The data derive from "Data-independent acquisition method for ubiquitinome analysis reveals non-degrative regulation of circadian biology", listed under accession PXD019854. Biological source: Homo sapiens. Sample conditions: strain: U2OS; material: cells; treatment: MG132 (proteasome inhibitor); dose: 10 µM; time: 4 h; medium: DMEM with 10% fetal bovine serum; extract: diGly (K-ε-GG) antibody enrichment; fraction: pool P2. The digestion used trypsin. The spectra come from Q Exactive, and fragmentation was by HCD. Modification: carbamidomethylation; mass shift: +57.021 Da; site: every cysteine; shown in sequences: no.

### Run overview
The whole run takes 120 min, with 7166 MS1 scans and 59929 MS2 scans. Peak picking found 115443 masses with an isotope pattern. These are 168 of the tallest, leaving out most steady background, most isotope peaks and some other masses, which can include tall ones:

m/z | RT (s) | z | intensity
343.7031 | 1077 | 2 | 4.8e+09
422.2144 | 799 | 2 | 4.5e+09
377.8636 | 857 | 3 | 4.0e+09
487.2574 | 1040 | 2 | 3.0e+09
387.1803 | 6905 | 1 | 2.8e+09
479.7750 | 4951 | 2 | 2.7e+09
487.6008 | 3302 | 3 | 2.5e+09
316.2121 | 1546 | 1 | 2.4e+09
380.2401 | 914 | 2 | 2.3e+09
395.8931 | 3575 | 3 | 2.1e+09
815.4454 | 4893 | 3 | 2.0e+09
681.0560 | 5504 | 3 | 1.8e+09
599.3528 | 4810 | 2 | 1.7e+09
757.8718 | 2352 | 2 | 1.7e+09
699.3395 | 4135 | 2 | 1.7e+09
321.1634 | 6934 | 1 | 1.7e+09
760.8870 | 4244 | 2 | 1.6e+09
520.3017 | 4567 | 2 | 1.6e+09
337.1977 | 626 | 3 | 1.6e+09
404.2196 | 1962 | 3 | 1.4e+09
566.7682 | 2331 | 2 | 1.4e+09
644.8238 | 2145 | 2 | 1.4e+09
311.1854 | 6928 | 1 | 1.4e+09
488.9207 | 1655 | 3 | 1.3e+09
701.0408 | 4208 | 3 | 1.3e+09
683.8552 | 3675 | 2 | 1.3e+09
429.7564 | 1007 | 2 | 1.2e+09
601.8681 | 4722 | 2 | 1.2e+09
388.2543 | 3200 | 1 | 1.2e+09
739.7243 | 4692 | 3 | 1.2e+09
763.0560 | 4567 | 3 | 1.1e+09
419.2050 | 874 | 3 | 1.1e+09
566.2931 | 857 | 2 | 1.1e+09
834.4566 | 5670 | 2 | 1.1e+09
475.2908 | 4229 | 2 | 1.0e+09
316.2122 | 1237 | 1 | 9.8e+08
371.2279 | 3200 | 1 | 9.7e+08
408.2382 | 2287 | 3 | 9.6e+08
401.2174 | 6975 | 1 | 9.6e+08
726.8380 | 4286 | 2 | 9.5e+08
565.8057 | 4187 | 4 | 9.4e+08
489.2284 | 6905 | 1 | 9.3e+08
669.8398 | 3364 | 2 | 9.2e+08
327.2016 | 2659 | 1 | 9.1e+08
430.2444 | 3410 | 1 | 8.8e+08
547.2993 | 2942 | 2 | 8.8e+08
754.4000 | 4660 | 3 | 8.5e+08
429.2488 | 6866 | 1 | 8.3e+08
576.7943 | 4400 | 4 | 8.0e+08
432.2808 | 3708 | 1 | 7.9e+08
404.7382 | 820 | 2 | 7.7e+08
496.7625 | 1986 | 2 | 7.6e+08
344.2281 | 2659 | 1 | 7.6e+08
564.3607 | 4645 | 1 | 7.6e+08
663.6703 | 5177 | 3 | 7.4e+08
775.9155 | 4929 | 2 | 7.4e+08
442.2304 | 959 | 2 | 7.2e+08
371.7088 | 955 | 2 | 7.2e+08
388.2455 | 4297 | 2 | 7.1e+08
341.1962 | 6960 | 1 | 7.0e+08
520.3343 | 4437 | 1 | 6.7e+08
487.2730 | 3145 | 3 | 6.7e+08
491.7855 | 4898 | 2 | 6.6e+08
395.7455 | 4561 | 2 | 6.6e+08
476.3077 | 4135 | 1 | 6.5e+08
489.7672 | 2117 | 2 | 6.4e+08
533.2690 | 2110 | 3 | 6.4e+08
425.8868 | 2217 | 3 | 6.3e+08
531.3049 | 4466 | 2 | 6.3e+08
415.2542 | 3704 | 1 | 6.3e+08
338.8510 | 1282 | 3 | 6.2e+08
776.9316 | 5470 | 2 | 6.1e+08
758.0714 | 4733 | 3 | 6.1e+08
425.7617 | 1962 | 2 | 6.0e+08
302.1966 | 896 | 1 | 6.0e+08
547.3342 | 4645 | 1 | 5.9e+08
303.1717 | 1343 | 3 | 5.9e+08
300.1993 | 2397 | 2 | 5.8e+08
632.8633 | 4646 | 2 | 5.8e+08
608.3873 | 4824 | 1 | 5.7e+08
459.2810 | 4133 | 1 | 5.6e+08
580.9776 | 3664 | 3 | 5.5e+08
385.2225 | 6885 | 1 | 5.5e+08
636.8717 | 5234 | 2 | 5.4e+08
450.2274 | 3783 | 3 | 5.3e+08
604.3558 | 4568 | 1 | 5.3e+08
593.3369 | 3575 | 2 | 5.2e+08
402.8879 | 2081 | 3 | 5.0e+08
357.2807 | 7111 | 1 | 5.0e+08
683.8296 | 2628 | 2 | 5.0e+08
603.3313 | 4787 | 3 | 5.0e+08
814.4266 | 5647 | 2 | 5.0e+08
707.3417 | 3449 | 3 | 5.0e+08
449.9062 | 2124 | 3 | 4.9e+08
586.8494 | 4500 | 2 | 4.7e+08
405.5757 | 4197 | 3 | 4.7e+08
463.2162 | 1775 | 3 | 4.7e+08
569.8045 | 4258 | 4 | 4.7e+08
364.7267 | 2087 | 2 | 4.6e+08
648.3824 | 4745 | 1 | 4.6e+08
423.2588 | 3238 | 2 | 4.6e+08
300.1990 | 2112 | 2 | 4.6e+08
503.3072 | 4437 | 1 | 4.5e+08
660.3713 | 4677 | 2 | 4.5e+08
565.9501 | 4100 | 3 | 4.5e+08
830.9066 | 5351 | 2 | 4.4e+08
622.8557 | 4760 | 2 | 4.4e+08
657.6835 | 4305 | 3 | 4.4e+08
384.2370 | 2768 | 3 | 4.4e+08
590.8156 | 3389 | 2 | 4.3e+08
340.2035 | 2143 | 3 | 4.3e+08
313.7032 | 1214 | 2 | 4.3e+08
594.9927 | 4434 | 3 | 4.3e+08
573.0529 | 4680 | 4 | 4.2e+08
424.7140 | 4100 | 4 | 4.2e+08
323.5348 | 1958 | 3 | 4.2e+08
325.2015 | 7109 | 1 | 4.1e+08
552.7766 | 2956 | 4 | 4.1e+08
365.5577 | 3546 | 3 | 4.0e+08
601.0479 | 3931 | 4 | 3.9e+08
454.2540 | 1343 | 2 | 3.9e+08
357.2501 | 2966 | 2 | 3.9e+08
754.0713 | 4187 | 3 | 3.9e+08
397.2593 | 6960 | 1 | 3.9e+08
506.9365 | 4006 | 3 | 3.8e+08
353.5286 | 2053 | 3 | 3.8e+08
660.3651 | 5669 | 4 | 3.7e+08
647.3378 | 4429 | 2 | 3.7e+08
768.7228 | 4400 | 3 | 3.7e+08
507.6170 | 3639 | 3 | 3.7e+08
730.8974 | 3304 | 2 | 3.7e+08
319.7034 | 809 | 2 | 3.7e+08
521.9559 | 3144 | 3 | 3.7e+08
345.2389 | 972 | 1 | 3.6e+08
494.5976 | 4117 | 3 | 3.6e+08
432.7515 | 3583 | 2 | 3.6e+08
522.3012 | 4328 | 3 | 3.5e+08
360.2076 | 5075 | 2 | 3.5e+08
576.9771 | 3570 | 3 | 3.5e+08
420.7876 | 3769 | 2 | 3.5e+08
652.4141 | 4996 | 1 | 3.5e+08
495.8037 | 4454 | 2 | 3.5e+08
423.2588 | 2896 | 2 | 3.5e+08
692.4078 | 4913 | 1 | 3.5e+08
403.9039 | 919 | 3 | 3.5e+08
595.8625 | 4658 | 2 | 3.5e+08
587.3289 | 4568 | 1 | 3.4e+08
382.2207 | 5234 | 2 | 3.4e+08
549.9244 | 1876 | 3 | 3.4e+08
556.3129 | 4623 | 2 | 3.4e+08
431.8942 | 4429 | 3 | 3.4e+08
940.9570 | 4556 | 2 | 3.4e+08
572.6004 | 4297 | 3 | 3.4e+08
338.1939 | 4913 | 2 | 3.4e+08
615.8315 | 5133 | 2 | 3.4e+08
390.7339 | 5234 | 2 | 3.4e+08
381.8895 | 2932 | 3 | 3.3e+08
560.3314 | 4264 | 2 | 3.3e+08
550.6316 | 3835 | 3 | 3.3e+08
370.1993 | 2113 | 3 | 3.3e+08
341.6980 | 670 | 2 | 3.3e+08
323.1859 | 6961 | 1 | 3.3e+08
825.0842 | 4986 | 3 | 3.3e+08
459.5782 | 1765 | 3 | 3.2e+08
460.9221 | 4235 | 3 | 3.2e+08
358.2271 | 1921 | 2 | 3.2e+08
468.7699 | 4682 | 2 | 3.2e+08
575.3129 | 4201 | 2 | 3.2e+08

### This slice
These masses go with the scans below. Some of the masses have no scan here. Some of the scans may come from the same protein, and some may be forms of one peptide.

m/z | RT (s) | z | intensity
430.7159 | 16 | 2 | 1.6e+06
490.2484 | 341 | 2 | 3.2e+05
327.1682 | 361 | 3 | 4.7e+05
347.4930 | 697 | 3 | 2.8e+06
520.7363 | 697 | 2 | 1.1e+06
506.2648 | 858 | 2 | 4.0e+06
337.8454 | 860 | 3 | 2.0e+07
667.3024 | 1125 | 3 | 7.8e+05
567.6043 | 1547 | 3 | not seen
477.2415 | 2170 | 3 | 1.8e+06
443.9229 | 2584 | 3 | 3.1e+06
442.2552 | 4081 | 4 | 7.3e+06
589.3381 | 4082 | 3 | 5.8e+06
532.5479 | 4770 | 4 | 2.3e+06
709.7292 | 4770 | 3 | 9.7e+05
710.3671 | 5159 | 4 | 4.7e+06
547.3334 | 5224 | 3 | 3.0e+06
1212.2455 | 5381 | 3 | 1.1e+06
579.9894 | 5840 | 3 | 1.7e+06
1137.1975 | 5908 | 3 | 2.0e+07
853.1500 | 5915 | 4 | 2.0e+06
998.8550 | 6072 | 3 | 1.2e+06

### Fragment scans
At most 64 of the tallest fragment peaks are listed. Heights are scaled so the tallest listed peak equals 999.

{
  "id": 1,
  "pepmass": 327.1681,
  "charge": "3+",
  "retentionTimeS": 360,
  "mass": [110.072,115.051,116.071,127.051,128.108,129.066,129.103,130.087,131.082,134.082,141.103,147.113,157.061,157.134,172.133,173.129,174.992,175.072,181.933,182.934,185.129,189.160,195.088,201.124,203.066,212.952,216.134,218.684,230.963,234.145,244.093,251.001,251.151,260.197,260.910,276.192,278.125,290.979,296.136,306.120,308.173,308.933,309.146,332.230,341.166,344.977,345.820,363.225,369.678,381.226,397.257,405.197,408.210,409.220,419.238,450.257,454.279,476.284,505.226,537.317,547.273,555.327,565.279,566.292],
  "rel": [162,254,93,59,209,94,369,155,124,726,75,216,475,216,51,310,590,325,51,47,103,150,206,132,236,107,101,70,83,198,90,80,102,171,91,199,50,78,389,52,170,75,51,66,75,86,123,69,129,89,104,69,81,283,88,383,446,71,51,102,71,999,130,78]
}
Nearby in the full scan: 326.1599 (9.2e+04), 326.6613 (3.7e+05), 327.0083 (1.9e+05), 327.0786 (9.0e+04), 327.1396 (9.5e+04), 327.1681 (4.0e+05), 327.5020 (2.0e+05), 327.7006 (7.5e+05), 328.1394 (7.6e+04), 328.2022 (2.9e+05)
Candidate: LAGDM[+15.9949]K[+114.0429]SK (0.90)
Ions assigned: 129.103 y1-H2O; 130.087 y1-NH3; 147.113 y1; 157.134 a2; 185.129 b2; 216.134 y2-H2O; 234.145 y2; 369.678 y5²⁺; 476.284 y3

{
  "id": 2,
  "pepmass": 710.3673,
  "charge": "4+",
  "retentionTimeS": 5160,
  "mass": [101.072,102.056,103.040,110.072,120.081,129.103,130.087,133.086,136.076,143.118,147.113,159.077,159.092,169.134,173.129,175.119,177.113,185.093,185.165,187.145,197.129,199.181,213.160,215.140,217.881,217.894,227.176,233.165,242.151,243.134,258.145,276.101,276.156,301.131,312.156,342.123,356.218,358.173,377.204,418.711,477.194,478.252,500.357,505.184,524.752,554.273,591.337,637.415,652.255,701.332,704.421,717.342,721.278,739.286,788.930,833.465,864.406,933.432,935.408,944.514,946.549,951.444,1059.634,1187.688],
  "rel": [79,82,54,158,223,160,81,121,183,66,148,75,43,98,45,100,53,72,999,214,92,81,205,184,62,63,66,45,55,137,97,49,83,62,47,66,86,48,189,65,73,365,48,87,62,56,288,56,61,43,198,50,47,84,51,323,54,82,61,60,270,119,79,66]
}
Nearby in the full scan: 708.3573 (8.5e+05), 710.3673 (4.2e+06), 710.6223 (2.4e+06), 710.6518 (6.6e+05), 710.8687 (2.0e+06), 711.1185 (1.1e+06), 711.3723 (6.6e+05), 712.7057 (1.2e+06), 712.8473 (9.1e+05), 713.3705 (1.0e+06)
Candidate: VIGM[+15.9949]HYFSPVDK[+114.0429]M[+15.9949]QLLEIITTEK (0.99)
Ions assigned: 101.072 imm(Q); 102.056 imm(E); 110.072 imm(H); 120.081 imm(F); 129.103 y1-H2O; 130.087 y1-NH3; 136.076 imm(Y); 147.113 y1; 169.134 internal PV-CO; 185.093 internal SP; 185.165 a2; 187.145 internal IT-CO; 197.129 internal PV; 199.181 internal LL-CO; 213.160 b2; 215.140 internal IT; 227.176 internal LL; 242.151 internal QL; 243.134 internal LE; 258.145 y2-H2O; 276.101 internal M[+15.9949]Q; 276.156 y2; 301.131 internal HY; 312.156 internal PVD; 342.123 internal GM[+15.9949]H; 356.218 internal LLE; 358.173 internal DK[+114.0429]; 377.204 y3; 478.252 y4; 505.184 internal GM[+15.9949]HY; 524.752 b9²⁺; 554.273 b5; 591.337 y5; 701.332 internal PVDK[+114.0429]M[+15.9949]; 704.421 y6; 717.342 b6; 788.930 y12²⁺; 833.465 y7; 864.406 b7; 933.432 b8-H2O; 944.514 y15²⁺; 946.549 y8; 951.444 b8; 1059.634 y9; 1187.688 y10

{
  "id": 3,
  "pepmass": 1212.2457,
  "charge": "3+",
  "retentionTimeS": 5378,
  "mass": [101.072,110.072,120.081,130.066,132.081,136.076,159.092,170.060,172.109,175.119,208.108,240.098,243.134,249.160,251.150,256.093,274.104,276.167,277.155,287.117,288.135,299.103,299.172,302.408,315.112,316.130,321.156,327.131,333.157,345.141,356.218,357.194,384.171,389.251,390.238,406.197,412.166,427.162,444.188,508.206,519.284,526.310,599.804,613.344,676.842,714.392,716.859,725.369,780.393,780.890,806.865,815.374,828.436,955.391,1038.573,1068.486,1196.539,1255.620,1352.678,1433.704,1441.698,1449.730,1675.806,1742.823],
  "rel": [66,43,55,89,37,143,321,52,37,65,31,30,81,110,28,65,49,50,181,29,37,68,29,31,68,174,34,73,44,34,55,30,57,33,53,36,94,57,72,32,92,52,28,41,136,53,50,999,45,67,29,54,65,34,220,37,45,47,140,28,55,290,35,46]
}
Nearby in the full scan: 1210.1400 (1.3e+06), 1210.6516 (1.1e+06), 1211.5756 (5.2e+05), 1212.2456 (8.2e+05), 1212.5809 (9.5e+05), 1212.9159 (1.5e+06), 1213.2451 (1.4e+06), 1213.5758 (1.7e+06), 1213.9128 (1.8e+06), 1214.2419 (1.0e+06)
Candidate: DGTAYYFHLQTFQGIWEQPPGCPLNTSHLTR (0.99)
Ions assigned: 101.072 imm(Q); 110.072 imm(H); 120.081 imm(F); 136.076 imm(Y); 159.092 imm(W); 175.119 y1; 251.150 internal HL; 256.093 b3-H2O; 274.104 b3; 276.167 y2; 288.135 internal WE-CO; 299.172 internal QGI; 315.112 internal PGC; 316.130 internal WE; 327.131 b4-H2O; 333.157 internal FQG; 345.141 b4; 357.194 internal GIW; 389.251 y3; 412.166 internal PPGC; 444.188 internal WEQ; 508.206 b5; 526.310 y4; 599.804 y10²⁺; 613.344 y5; 676.842 y12²⁺; 714.392 y6; 716.859 y13-NH3²⁺; 725.369 y13²⁺; 780.393 y14-H2O²⁺; 780.890 y14-NH3²⁺; 806.865 b14-NH3²⁺; 815.374 b14²⁺; 828.436 y7; 955.391 b8; 1038.573 y9; 1068.486 b9; 1196.539 b10; 1255.620 y11; 1352.678 y12; 1449.730 y13; 1742.823 b15

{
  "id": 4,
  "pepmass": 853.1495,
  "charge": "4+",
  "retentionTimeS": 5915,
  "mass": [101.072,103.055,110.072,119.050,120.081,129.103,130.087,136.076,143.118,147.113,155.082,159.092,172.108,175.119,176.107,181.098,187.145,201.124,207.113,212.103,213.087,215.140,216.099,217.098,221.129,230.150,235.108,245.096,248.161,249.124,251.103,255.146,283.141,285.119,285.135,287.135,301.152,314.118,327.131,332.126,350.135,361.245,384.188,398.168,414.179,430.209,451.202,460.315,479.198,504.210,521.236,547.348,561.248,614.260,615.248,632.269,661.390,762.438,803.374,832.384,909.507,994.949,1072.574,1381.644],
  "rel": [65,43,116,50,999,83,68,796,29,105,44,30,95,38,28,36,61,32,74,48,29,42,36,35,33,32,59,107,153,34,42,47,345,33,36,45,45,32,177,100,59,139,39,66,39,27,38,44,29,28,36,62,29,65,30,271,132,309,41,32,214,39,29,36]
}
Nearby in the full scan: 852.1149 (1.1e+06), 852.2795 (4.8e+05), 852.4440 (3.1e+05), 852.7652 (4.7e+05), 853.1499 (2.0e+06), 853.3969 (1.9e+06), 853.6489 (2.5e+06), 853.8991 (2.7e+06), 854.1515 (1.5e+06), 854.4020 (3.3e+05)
Candidate: FSDPGQPM[+15.9949]SFVLEFHFEPNDYFTNSVLTK (0.90)
Ions assigned: 101.072 imm(Q); 110.072 imm(H); 120.081 imm(F); 129.103 y1-H2O; 130.087 y1-NH3; 136.076 imm(Y); 147.113 y1; 155.082 internal PG; 187.145 internal LT-CO; 207.113 a2; 212.103 internal PN; 213.087 internal DP; 215.140 internal LT; 216.099 internal TN; 217.098 b2-H2O; 221.129 internal FT-CO; 230.150 y2-H2O; 235.108 b2; 245.096 internal PM[+15.9949]; 248.161 y2; 249.124 internal FT; 283.141 internal PGQ; 285.135 internal FH; 301.152 internal NSV; 327.131 internal PND; 332.126 b3-H2O; 350.135 b3; 361.245 y3; 398.168 internal DPGQ; 414.179 internal EFH; 460.315 y4; 479.198 internal PM[+15.9949]SF; 504.210 b5; 547.348 y5; 561.248 internal EFHF; 614.260 b6-H2O; 615.248 b6-NH3; 632.269 b6; 661.390 y6; 762.438 y7; 909.507 y8; 1072.574 y9

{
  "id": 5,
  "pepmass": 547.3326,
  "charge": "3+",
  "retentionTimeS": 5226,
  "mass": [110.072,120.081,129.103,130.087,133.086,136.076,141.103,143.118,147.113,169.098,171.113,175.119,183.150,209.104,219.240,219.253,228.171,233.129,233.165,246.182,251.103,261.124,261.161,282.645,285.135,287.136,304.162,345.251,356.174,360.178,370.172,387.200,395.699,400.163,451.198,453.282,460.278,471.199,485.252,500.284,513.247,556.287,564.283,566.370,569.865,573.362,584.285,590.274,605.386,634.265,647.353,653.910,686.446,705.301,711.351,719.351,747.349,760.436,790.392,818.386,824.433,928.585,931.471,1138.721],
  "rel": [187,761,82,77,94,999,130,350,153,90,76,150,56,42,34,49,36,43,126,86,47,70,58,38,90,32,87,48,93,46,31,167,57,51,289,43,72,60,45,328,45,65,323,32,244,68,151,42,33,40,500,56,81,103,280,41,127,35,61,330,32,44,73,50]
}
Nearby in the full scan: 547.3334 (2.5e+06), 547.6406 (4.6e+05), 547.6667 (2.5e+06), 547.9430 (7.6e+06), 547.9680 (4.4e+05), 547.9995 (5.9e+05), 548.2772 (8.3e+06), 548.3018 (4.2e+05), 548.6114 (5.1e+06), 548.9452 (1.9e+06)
Candidate: GLYPAPLK[+114.0429]IIDVVK (0.99)
Ions assigned: 129.103 y1-H2O; 130.087 y1-NH3; 136.076 imm(Y); 143.118 a2; 147.113 y1; 171.113 b2; 228.171 y2-H2O; 246.182 y2; 345.251 y3; 453.282 internal PLK[+114.0429]; 460.278 y4; 566.370 internal PLK[+114.0429]I; 569.865 y9²⁺; 573.362 y5; 605.386 y10²⁺; 653.910 y11²⁺; 686.446 y6; 928.585 y7; 1138.721 y9
Looks chimeric with: LDFHAYAIFLM[+15.9949]ER (3+, m/z 547.94): 175.119 y1; 304.162 y2; 451.198 y3; 513.247 b4; 564.283 y4; 584.285 b5; 711.351 y5; 747.349 b6; 818.386 b7; 824.433 y6; 931.471 b8

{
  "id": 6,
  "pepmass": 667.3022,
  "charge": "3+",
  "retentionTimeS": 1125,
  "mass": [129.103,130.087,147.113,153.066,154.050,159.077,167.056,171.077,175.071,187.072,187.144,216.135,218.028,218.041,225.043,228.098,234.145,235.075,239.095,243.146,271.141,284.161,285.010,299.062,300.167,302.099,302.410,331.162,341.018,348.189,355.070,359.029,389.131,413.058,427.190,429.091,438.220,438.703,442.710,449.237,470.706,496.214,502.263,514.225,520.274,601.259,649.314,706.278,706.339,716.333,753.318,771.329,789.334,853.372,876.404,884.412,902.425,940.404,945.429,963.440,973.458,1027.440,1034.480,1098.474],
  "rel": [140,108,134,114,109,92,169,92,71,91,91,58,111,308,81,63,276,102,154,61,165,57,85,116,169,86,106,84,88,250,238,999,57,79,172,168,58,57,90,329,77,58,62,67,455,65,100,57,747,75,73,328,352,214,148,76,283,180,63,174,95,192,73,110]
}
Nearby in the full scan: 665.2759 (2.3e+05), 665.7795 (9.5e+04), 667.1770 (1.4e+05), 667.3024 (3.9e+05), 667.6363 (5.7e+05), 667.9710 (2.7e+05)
Candidate: GK[+114.0429]GEDSTLASSM[+15.9949]GEATNSK (0.99)
Ions assigned: 129.103 y1-H2O; 130.087 y1-NH3; 147.113 y1; 159.077 internal AS; 175.071 internal SS; 187.072 internal GE; 216.135 y2-H2O; 234.145 y2; 235.075 internal SM[+15.9949]; 300.167 b2; 302.099 internal GED; 331.162 y3-NH3; 348.189 y3; 389.131 internal GEDS; 427.190 y8²⁺; 442.710 b8-H2O²⁺; 449.237 y4; 470.706 y9²⁺; 502.263 y5-H2O; 514.225 y10²⁺; 520.274 y5; 601.259 b5; 649.314 y6; 706.339 y7; 771.329 b7-H2O; 789.334 b7; 853.372 y8; 876.404 y9-CH4SO; 884.412 b8-H2O; 902.425 b8; 940.404 y9; 963.440 y10-CH4SO; 973.458 b9; 1027.440 y10; 1034.480 y11-CH4SO; 1098.474 y11

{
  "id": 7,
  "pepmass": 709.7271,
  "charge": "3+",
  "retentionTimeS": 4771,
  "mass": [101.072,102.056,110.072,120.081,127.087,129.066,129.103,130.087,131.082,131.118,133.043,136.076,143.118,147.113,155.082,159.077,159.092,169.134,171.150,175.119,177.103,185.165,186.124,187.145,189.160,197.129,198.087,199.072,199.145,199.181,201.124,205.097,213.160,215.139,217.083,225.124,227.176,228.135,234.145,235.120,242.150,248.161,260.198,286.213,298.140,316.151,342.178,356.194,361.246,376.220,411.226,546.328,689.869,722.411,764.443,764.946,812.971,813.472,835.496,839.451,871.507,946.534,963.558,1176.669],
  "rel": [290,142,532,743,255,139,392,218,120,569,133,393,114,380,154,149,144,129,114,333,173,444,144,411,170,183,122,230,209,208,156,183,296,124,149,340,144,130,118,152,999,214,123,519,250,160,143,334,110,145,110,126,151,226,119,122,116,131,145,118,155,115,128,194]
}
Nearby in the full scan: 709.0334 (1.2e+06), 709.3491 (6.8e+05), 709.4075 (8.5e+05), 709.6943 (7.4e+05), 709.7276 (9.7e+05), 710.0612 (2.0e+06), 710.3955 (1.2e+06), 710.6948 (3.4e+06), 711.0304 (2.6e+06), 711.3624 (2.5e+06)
Candidate: ESVLQLACLK[+114.0429]YPHLITK (0.90)
Ions assigned: 101.072 imm(Q); 102.056 a1; 110.072 imm(H); 129.103 y1-H2O; 130.087 y1-NH3; 133.043 imm(C(cam)); 136.076 imm(Y); 147.113 y1; 199.072 b2-H2O; 217.083 b2; 248.161 y2; 298.140 b3-H2O; 316.151 b3; 361.246 y3; 411.226 b4-H2O; 871.507 y7

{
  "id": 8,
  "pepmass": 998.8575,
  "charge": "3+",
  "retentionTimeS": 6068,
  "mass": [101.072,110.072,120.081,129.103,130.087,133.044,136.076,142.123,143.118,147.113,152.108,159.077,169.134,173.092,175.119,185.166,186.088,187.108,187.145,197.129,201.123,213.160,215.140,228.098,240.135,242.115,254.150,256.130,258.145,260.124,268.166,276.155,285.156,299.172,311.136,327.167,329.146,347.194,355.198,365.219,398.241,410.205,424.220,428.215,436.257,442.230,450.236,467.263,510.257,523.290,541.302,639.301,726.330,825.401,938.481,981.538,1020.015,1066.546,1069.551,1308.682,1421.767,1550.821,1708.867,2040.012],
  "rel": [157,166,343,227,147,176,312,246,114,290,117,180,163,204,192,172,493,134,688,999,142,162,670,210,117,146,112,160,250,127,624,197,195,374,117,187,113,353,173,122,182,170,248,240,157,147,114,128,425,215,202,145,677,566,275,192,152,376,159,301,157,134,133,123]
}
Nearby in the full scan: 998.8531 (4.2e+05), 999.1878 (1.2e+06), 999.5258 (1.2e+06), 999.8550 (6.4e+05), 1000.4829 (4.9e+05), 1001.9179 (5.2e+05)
Candidate: LTASSVGQIVGLCSAEIK[+114.0429]QIVSEYAEK (0.99)
Ions assigned: 101.072 imm(Q); 129.103 y1-H2O; 130.087 y1-NH3; 133.044 imm(C(cam)); 136.076 imm(Y); 147.113 y1; 159.077 internal AS; 173.092 internal TA; 185.166 internal IV-CO; 186.088 internal GQ; 187.108 internal SV; 187.145 a2; 197.129 b2-H2O; 213.160 internal IV; 215.140 b2; 242.115 internal TAS-H2O; 258.145 y2-H2O; 260.124 internal TAS; 268.166 b3-H2O; 276.155 y2; 285.156 internal VGQ; 299.172 internal GQI; 347.194 y3; 355.198 b4-H2O; 398.241 internal VGQI; 442.230 b5-H2O; 510.257 y4; 541.302 b6-H2O; 639.301 y5; 726.330 y6; 825.401 y7; 938.481 y8; 1020.015 y17²⁺; 1066.546 y9; 1069.551 y18²⁺; 1308.682 y10; 1421.767 y11; 1550.821 y12; 1708.867 y14

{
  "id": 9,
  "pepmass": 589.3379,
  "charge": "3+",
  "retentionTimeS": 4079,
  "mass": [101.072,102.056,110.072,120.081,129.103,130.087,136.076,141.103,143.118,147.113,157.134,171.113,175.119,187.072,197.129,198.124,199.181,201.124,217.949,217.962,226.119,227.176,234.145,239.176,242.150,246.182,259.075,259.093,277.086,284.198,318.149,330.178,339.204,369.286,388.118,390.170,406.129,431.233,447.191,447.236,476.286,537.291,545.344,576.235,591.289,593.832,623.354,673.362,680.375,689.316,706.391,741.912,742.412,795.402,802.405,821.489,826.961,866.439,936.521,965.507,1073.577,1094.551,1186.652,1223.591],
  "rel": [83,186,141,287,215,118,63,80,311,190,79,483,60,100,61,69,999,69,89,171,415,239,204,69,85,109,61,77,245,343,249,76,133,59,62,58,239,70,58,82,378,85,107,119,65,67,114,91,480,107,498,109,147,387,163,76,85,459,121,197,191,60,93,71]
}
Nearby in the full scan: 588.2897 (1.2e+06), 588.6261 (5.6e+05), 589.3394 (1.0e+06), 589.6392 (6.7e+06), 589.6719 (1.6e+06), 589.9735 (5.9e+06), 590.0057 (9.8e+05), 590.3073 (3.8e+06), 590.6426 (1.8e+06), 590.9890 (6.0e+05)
Candidate: LGLAPQIHDLYGK[+114.0429]VK (0.99)
Ions assigned: 101.072 imm(Q); 110.072 imm(H); 129.103 y1-H2O; 130.087 y1-NH3; 136.076 imm(Y); 143.118 a2; 147.113 y1; 171.113 b2; 242.150 internal GLA; 246.182 y2; 284.198 b3; 339.204 internal PQI; 537.291 y8²⁺; 545.344 y4; 591.289 internal PQIHD; 593.832 y9²⁺; 706.391 y11²⁺; 741.912 y12²⁺; 742.412 y12²⁺ M+1; 821.489 y6; 826.961 y14²⁺; 936.521 y7; 1073.577 y8; 1186.652 y9

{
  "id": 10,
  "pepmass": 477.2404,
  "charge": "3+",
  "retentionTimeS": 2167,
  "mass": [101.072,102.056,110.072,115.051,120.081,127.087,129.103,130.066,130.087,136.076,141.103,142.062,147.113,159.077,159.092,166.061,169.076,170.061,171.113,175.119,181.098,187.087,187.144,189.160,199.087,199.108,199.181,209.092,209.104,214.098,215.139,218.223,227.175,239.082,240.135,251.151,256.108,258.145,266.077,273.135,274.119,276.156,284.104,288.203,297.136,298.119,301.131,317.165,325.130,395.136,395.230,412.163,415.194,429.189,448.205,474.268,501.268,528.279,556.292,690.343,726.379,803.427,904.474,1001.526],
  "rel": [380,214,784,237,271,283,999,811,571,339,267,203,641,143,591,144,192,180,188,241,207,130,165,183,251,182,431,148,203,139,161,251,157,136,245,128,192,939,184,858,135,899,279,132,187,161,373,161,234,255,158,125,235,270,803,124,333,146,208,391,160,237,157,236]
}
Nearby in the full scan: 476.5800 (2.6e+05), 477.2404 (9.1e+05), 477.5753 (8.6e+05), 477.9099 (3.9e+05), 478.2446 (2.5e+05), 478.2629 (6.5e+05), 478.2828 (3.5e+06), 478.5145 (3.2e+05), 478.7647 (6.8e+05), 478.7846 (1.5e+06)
Candidate: NWQPTLK[+114.0429]GDEK (0.98)
Ions assigned: 101.072 imm(Q); 102.056 imm(E); 129.103 y1-H2O; 130.087 y1-NH3; 147.113 y1; 159.092 imm(W); 171.113 internal PT-CO; 181.098 internal PT-H2O; 187.144 internal TL-CO; 199.108 internal PT; 215.139 internal TL; 258.145 y2-H2O; 273.135 a2; 276.156 y2; 284.104 b2-NH3; 301.131 b2; 412.163 b3-NH3; 415.194 internal K[+114.0429]GD; 429.189 b3; 448.205 y4; 501.268 y8²⁺; 528.279 internal LK[+114.0429]GD; 556.292 y9-H2O²⁺; 690.343 y5; 726.379 internal PTLK[+114.0429]GD; 803.427 y6; 904.474 y7; 1001.526 y8

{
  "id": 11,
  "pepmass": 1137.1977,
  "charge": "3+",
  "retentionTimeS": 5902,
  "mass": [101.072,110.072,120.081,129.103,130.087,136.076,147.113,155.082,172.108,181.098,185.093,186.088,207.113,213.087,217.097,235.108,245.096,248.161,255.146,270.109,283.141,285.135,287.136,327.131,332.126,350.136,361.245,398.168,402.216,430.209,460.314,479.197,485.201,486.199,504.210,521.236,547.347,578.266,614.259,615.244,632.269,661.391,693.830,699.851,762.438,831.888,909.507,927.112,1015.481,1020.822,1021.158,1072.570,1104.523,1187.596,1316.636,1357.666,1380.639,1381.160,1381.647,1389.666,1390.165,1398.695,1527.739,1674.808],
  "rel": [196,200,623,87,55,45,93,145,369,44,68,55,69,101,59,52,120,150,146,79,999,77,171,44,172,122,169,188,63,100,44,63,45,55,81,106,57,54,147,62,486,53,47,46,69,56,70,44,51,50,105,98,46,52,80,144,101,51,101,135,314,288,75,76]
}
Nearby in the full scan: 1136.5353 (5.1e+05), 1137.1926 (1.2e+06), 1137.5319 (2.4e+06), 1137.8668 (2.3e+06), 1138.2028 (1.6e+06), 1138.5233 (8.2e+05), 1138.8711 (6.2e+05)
Same neutral mass as scan 4, at another charge and at about the same time. The peaks in common include that scan's y2, y3, y4, y5, y6, y7, y8 and y9.
Candidate: FSDPGQPM[+15.9949]SFVLEFHFEPNDYFTNSVLTK (0.99)
Ions assigned: 101.072 imm(Q); 110.072 imm(H); 120.081 imm(F); 129.103 y1-H2O; 130.087 y1-NH3; 136.076 imm(Y); 147.113 y1; 155.082 internal PG; 185.093 internal DP-CO; 186.088 internal GQ; 207.113 a2; 213.087 internal DP; 217.097 b2-H2O; 235.108 b2; 245.096 internal PM[+15.9949]; 248.161 y2; 270.109 internal DPG; 283.141 internal PGQ; 285.135 internal FH; 327.131 internal PND; 332.126 b3-H2O; 350.136 b3; 361.245 y3; 398.168 internal DPGQ; 460.314 y4; 479.197 internal PM[+15.9949]SF; 486.199 b5-H2O; 504.210 b5; 547.347 y5; 578.266 internal PM[+15.9949]SFV; 614.259 b6-H2O; 615.244 b6-NH3; 632.269 b6; 661.391 y6; 699.851 y12²⁺; 762.438 y7; 909.507 y8; 1020.822 y26³⁺; 1021.158 y26³⁺ M+1; 1072.570 y9; 1187.596 y10; 1357.666 y23-CH4SO²⁺; 1381.160 y23-NH3²⁺; 1389.666 y23²⁺; 1390.165 y23²⁺ M+1; 1398.695 y12; 1527.739 y13; 1674.808 y14

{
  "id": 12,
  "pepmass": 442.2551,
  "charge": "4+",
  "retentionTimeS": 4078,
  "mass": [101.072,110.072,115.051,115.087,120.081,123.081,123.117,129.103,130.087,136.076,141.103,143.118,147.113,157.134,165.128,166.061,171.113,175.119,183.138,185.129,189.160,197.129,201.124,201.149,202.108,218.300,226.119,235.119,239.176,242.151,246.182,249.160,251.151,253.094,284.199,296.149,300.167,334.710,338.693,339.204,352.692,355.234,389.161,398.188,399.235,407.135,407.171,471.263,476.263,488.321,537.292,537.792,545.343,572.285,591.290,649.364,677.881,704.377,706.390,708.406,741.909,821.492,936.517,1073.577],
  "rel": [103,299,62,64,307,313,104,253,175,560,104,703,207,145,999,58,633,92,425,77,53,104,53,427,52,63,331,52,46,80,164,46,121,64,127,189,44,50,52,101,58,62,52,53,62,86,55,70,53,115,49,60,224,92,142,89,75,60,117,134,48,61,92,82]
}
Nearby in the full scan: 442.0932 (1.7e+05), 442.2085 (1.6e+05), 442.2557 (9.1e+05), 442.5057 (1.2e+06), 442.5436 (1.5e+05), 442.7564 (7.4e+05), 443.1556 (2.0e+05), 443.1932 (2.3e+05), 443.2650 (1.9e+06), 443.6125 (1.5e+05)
The same neutral mass as scan 9, at another charge and at about the same time. Recurring here: scan 9's y2, y4, y6, y7, y8, y8²⁺, y11²⁺ and y12²⁺.
Candidate: LGLAPQIHDLYGK[+114.0429]VK (0.99)
Ions assigned: 101.072 imm(Q); 110.072 imm(H); 129.103 y1-H2O; 130.087 y1-NH3; 136.076 imm(Y); 143.118 a2; 147.113 y1; 171.113 b2; 242.151 internal GLA; 246.182 y2; 284.199 b3; 339.204 internal PQI; 355.234 b4; 399.235 internal GK[+114.0429]V; 471.263 y11³⁺; 476.263 internal PQIH; 488.321 y3; 537.292 y8²⁺; 537.792 y8²⁺ M+1; 545.343 y4; 591.290 internal PQIHD; 704.377 internal PQIHDL; 706.390 y11²⁺; 708.406 y5; 741.909 y12²⁺; 821.492 y6; 936.517 y7; 1073.577 y8

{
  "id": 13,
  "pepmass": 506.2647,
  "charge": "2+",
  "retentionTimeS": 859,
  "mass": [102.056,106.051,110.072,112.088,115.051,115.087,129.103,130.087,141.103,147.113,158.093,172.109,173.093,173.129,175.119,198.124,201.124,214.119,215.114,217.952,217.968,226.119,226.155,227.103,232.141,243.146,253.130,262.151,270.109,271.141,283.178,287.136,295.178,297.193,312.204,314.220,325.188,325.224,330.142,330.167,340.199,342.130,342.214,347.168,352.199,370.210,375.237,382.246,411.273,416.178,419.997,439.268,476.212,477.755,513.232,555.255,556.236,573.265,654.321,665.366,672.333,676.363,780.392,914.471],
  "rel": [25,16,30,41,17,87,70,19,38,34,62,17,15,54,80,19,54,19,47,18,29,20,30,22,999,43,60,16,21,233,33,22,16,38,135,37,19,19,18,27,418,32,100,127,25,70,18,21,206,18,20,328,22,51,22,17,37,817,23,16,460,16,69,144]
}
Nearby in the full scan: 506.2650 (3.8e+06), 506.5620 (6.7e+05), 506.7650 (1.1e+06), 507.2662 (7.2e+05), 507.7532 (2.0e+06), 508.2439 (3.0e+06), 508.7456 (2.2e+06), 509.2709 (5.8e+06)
Candidate: PK[+114.0429]VPEDGR (0.99)
Ions assigned: 102.056 imm(E); 112.088 imm(R-NH3); 158.093 y1-NH3; 175.119 y1; 215.114 y2-NH3; 227.103 internal PE; 232.141 y2; 287.136 y5²⁺; 312.204 a2; 314.220 internal K[+114.0429]V-CO; 330.142 y3-NH3; 340.199 b2; 342.130 internal PED; 342.214 internal K[+114.0429]V; 347.168 y3; 411.273 a3; 439.268 b3; 476.212 y4; 555.255 y5-H2O; 556.236 y5-NH3; 573.265 y5; 654.321 y6-H2O; 665.366 b5; 672.333 y6; 780.392 b6; 914.471 y7

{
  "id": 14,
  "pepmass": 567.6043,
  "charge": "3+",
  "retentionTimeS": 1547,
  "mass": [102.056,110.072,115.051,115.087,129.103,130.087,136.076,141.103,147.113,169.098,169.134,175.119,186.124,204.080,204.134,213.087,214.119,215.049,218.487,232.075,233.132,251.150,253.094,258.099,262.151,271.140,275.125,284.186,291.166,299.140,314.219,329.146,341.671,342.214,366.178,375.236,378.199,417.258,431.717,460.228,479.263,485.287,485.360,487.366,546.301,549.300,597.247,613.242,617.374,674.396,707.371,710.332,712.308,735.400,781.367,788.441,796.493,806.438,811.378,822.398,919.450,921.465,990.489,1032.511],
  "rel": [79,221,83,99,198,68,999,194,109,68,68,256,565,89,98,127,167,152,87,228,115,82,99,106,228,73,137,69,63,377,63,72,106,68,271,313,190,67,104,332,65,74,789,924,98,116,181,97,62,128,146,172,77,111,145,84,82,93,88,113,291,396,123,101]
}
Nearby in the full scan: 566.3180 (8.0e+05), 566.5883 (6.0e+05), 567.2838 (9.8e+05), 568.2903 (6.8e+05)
Candidate: ACLDHLAPDSK[+114.0429]SSGK isolated at M+1 (0.90)
Ions assigned: 110.072 imm(H); 129.103 y1-H2O; 130.087 y1-NH3; 147.113 y1; 186.124 y2-H2O; 204.080 a2; 204.134 y2; 232.075 b2; 291.166 y3; 366.178 internal LDH; 378.199 y4; 460.228 y8²⁺; 479.263 internal LDHL; 597.247 b5; 707.371 y6; 710.332 b6; 781.367 b7; 822.398 y7; 919.450 y8; 990.489 y9

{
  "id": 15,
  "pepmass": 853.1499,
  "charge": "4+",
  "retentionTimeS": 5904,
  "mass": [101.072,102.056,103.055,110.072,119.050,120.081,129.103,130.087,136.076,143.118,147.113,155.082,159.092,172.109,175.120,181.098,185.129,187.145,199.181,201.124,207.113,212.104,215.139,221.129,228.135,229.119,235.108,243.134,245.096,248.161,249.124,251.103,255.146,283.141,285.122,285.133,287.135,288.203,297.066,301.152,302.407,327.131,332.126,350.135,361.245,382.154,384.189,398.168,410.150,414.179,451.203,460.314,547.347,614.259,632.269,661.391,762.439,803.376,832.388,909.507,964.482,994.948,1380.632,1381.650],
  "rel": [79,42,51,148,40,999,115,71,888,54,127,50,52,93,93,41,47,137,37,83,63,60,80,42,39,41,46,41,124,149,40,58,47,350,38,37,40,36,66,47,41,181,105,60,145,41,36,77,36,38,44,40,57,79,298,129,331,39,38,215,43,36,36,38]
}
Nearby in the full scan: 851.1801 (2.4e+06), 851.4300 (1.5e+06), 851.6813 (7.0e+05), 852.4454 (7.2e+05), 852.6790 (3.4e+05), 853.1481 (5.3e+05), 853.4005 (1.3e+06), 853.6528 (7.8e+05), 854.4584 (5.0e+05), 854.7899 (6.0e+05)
The same neutral mass as scan 11, at another charge and at about the same time. The peaks in common include scan 11's y1, y2, y3, y4, y5, y6, y7 and y8.
Candidate: FSDPGQPM[+15.9949]SFVLEFHFEPNDYFTNSVLTK (0.90)
Ions assigned: 101.072 imm(Q); 102.056 imm(E); 110.072 imm(H); 120.081 imm(F); 129.103 y1-H2O; 130.087 y1-NH3; 136.076 imm(Y); 147.113 y1; 155.082 internal PG; 187.145 internal LT-CO; 207.113 a2; 212.104 internal PN; 215.139 internal LT; 221.129 internal FT-CO; 235.108 b2; 243.134 internal LE; 245.096 internal PM[+15.9949]; 248.161 y2; 249.124 internal FT; 283.141 internal PGQ; 285.133 internal FH; 301.152 internal NSV; 327.131 internal PND; 332.126 b3-H2O; 350.135 b3; 361.245 y3; 398.168 internal DPGQ; 414.179 internal EFH; 460.314 y4; 547.347 y5; 614.259 b6-H2O; 632.269 b6; 661.391 y6; 762.439 y7; 909.507 y8

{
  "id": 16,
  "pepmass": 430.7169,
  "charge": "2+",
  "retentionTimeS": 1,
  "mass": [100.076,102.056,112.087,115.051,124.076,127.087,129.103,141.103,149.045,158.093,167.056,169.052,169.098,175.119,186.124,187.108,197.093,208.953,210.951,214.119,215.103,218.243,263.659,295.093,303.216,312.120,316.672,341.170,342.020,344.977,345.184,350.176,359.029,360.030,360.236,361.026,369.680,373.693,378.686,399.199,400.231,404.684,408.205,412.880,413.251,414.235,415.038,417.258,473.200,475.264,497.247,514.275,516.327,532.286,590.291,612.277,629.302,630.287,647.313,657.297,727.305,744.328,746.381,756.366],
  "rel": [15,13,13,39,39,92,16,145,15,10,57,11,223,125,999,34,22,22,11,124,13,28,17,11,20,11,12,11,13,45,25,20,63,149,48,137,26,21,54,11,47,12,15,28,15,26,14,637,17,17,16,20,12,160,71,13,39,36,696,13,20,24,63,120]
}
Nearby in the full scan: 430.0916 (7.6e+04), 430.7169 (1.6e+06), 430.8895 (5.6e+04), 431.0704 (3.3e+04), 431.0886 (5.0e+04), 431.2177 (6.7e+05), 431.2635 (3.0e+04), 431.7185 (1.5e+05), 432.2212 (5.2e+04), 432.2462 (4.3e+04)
Candidate: NVGQWEK (0.55)
Ions assigned: 102.056 imm(E); 129.103 y1-H2O; 186.124 a2; 197.093 b2-NH3; 214.119 b2; 373.693 y6²⁺; 399.199 b4; 590.291 y4; 629.302 y5-H2O; 630.287 y5-NH3; 647.313 y5; 746.381 y6

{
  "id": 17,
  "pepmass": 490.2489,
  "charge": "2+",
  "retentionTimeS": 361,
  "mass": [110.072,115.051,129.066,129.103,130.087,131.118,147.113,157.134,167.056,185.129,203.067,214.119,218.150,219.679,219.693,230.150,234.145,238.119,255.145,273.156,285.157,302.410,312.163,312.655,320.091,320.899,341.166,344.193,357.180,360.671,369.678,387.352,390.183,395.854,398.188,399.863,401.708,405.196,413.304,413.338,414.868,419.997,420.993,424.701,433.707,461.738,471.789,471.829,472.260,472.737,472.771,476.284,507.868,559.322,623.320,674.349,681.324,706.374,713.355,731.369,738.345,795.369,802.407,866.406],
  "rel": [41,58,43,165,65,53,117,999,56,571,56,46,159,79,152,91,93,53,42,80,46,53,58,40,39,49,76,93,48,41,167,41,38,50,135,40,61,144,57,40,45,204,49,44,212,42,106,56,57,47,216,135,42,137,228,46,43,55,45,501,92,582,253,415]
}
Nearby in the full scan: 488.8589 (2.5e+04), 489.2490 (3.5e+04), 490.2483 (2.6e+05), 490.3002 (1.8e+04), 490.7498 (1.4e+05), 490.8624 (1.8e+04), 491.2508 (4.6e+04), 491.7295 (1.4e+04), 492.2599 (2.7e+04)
The same neutral mass as scan 1, in a different charge state and at about the same time. Shared peaks include that scan's b2, y1, y2, y3 and y5²⁺.
Candidate: LAGDM[+15.9949]K[+114.0429]SK (0.99)
Ions assigned: 129.066 internal AG; 129.103 y1-H2O; 130.087 y1-NH3; 147.113 y1; 157.134 a2; 185.129 b2; 234.145 y2; 312.163 y4²⁺; 320.091 internal GDM[+15.9949]; 357.180 b4; 360.671 y5-H2O²⁺; 369.678 y5²⁺; 390.183 internal M[+15.9949]K[+114.0429]; 398.188 y6²⁺; 401.708 y7-CH4SO²⁺; 424.701 y7-H2O²⁺; 433.707 y7²⁺; 476.284 y3; 559.322 y4-CH4SO; 623.320 y4; 674.349 y5-CH4SO; 731.369 y6-CH4SO; 738.345 y5; 795.369 y6; 802.407 y7-CH4SO; 866.406 y7

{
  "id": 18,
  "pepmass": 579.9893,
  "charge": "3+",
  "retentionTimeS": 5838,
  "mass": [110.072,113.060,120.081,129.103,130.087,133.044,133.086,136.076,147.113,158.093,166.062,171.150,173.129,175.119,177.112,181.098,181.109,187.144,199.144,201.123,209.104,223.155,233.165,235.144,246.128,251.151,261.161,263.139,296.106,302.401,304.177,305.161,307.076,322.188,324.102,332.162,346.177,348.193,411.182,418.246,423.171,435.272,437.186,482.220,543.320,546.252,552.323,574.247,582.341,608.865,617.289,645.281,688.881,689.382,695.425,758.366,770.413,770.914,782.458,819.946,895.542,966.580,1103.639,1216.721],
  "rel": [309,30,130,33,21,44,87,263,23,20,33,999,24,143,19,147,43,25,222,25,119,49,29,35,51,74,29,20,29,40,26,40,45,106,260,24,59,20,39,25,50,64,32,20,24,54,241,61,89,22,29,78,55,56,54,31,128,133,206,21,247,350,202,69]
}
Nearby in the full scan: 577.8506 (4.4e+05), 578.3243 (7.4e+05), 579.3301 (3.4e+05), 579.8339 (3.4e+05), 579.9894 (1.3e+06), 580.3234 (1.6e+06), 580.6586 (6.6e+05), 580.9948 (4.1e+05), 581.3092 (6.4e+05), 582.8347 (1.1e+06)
Candidate: VVYCIHALSLFLFR (0.99)
Ions assigned: 110.072 imm(H); 120.081 imm(F); 133.044 imm(C(cam)); 136.076 imm(Y); 158.093 y1-NH3; 171.150 a2; 173.129 internal LS-CO; 175.119 y1; 181.109 internal HA-CO; 199.144 b2; 201.123 internal LS; 209.104 internal HA; 223.155 internal IH-CO; 233.165 internal LF-CO; 235.144 internal VY-CO; 251.151 internal IH; 261.161 internal LF; 263.139 internal VY; 296.106 internal YC-CO; 304.177 y2-H2O; 305.161 y2-NH3; 322.188 y2; 324.102 internal YC; 348.193 internal SLF; 411.182 internal CIH; 418.246 y3-NH3; 423.171 internal VYC; 435.272 y3; 437.186 internal YCI; 482.220 internal CIHA; 543.320 y9-H2O²⁺; 552.323 y9²⁺; 574.247 internal YCIH; 582.341 y4; 608.865 y10²⁺; 688.881 y11²⁺; 689.382 y11²⁺ M+1; 695.425 y5; 770.413 y12²⁺; 770.914 y12²⁺ M+1; 782.458 y6; 819.946 y13²⁺; 895.542 y7; 966.580 y8; 1103.639 y9; 1216.721 y10

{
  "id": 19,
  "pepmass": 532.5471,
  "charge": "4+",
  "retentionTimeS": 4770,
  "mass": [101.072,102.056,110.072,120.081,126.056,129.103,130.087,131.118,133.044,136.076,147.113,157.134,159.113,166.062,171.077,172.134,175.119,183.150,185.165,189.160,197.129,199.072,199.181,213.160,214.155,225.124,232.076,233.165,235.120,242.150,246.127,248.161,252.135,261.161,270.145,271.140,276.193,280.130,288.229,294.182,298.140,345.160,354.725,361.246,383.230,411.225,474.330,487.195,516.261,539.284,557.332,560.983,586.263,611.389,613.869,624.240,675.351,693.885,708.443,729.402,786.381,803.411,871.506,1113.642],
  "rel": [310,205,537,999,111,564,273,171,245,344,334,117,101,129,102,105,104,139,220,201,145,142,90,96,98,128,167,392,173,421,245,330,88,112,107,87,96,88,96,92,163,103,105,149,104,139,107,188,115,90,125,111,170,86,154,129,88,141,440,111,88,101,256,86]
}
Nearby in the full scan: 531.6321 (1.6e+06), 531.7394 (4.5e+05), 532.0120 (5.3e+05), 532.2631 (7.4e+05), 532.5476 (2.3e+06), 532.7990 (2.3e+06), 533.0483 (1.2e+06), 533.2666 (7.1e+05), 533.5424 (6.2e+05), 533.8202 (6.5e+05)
The same neutral mass as scan 7, at another charge and at about the same time. Shared peaks include scan 7's y1, y2, y3 and y7.
Candidate: ESVLQLACLK[+114.0429]YPHLITK (0.99)
Ions assigned: 101.072 imm(Q); 102.056 a1; 110.072 imm(H); 129.103 y1-H2O; 130.087 y1-NH3; 133.044 imm(C(cam)); 136.076 imm(Y); 147.113 y1; 199.072 b2-H2O; 248.161 y2; 298.140 b3-H2O; 345.160 internal LAC; 354.725 y6²⁺; 361.246 y3; 411.225 b4-H2O; 474.330 y4; 516.261 internal CLK[+114.0429]; 539.284 b5-H2O; 611.389 y5; 613.869 y9²⁺; 693.885 y10²⁺; 708.443 y6; 729.402 y11²⁺; 871.506 y7; 1113.642 y8

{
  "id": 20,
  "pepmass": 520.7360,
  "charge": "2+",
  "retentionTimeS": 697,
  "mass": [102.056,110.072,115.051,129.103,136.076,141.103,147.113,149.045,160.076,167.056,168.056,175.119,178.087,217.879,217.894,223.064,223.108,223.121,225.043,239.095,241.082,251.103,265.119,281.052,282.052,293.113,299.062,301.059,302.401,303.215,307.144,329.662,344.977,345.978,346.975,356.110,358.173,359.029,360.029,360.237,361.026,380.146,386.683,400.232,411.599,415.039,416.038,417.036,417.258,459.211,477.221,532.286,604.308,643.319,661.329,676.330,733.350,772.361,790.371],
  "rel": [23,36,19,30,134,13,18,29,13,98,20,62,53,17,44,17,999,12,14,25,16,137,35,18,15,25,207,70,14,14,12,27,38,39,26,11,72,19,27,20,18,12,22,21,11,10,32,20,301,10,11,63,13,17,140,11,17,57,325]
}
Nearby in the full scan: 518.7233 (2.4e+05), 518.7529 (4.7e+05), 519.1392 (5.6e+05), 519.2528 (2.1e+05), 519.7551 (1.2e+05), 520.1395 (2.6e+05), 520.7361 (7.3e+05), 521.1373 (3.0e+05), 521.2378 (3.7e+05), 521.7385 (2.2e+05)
Candidate: SYEEDK[+114.0429]R (0.99)
Ions assigned: 102.056 imm(E); 136.076 imm(Y); 175.119 y1; 223.108 a2; 251.103 b2; 265.119 internal YE-CO; 293.113 internal YE; 358.173 internal DK[+114.0429]; 380.146 b3; 386.683 y5-H2O²⁺; 400.232 y2-NH3; 417.258 y2; 477.221 y6²⁺; 532.286 y3; 643.319 y4-H2O; 661.329 y4; 772.361 y5-H2O; 790.371 y5

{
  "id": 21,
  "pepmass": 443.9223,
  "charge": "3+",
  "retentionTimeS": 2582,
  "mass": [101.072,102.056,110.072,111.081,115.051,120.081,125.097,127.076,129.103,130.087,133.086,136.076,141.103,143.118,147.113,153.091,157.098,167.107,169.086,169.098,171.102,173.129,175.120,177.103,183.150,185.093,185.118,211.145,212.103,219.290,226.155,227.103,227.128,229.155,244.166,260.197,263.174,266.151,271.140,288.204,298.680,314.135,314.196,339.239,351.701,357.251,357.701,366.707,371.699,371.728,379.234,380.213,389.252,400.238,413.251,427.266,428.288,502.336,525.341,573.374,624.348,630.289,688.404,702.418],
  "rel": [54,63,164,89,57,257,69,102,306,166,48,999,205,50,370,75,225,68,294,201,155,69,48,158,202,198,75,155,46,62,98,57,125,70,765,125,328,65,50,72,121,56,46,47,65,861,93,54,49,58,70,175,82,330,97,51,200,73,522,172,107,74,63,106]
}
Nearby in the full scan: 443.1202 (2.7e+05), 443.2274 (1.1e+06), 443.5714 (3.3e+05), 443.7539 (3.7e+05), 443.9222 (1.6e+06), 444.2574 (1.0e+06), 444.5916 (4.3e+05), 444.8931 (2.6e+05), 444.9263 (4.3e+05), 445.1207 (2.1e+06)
Candidate: QTK[+114.0429]GLYPAPLK (0.99)
Ions assigned: 101.072 a1; 129.103 y1-H2O; 130.087 y1-NH3; 136.076 imm(Y); 147.113 y1; 212.103 b2-H2O; 260.197 y2; 263.174 y5²⁺; 266.151 internal PAP; 339.239 y3-H2O; 357.251 y3; 379.234 internal PAPL; 413.251 internal K[+114.0429]GL; 428.288 y4; 525.341 y5; 624.348 b5-H2O; 688.404 y6

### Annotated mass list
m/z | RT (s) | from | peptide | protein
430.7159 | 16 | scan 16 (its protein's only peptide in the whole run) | NVGQWEK (uncertain) | HSD11B2, if the peptide is right (rests on one peptide)
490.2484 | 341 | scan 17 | LAGDM[+15.9949]K[+114.0429]SK | NAP1L4
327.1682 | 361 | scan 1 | LAGDM[+15.9949]K[+114.0429]SK | NAP1L4
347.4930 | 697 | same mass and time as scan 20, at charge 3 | SYEEDK[+114.0429]R | RAD54L2
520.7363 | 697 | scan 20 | SYEEDK[+114.0429]R | RAD54L2
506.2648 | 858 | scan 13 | PK[+114.0429]VPEDGR | RAD54L2
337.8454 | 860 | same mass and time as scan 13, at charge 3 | PK[+114.0429]VPEDGR | RAD54L2
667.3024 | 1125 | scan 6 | GK[+114.0429]GEDSTLASSM[+15.9949]GEATNSK | RAD54L2
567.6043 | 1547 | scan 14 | ACLDHLAPDSK[+114.0429]SSGK isolated at M+1 | IQGAP3
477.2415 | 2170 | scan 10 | NWQPTLK[+114.0429]GDEK | RAD54L2
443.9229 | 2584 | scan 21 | QTK[+114.0429]GLYPAPLK | HADHA
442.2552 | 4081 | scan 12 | LGLAPQIHDLYGK[+114.0429]VK | IQGAP3
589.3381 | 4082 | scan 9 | LGLAPQIHDLYGK[+114.0429]VK | IQGAP3
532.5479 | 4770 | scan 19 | ESVLQLACLK[+114.0429]YPHLITK | RAD54L2
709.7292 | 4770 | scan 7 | ESVLQLACLK[+114.0429]YPHLITK | RAD54L2
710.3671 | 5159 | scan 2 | VIGM[+15.9949]HYFSPVDK[+114.0429]M[+15.9949]QLLEIITTEK | HADHA
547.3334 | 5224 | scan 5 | GLYPAPLK[+114.0429]IIDVVK | HADHA
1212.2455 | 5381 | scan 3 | DGTAYYFHLQTFQGIWEQPPGCPLNTSHLTR | IQGAP3
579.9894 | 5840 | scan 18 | VVYCIHALSLFLFR | IQGAP3
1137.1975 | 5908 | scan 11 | FSDPGQPM[+15.9949]SFVLEFHFEPNDYFTNSVLTK | NAP1L4
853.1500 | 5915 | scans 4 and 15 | FSDPGQPM[+15.9949]SFVLEFHFEPNDYFTNSVLTK | NAP1L4
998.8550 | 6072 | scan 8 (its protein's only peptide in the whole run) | LTASSVGQIVGLCSAEIK[+114.0429]QIVSEYAEK | CCDC93 (rests on one peptide)

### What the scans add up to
- Scans 1, 4, 11, 15 and 17: 2 peptides of Nucleosome assembly protein 1-like 4 (NAP1L4, Q99733). These scans cover residues 133-140 and 195-223 of its 375 residues.
- Scans 2, 5 and 21: 3 peptides of Trifunctional enzyme subunit alpha, mitochondrial (HADHA, P40939). These scans cover residues 293-309 and 494-516 of its 763 residues.
- Scans 3, 9, 12, 14 and 18: 4 peptides of Ras GTPase-activating-like protein IQGAP3 (IQGAP3, Q86VI3). These scans cover residues 138-166, 677-707 and 1514-1528 of its 1631 residues.
- Scans 6, 7, 10, 13, 19 and 20: 5 peptides of Helicase ARIP4 (RAD54L2, Q9Y4B4). These scans cover residues 664-682, 927-943, 971-977, 1008-1018 and 1125-1132 of its 1467 residues.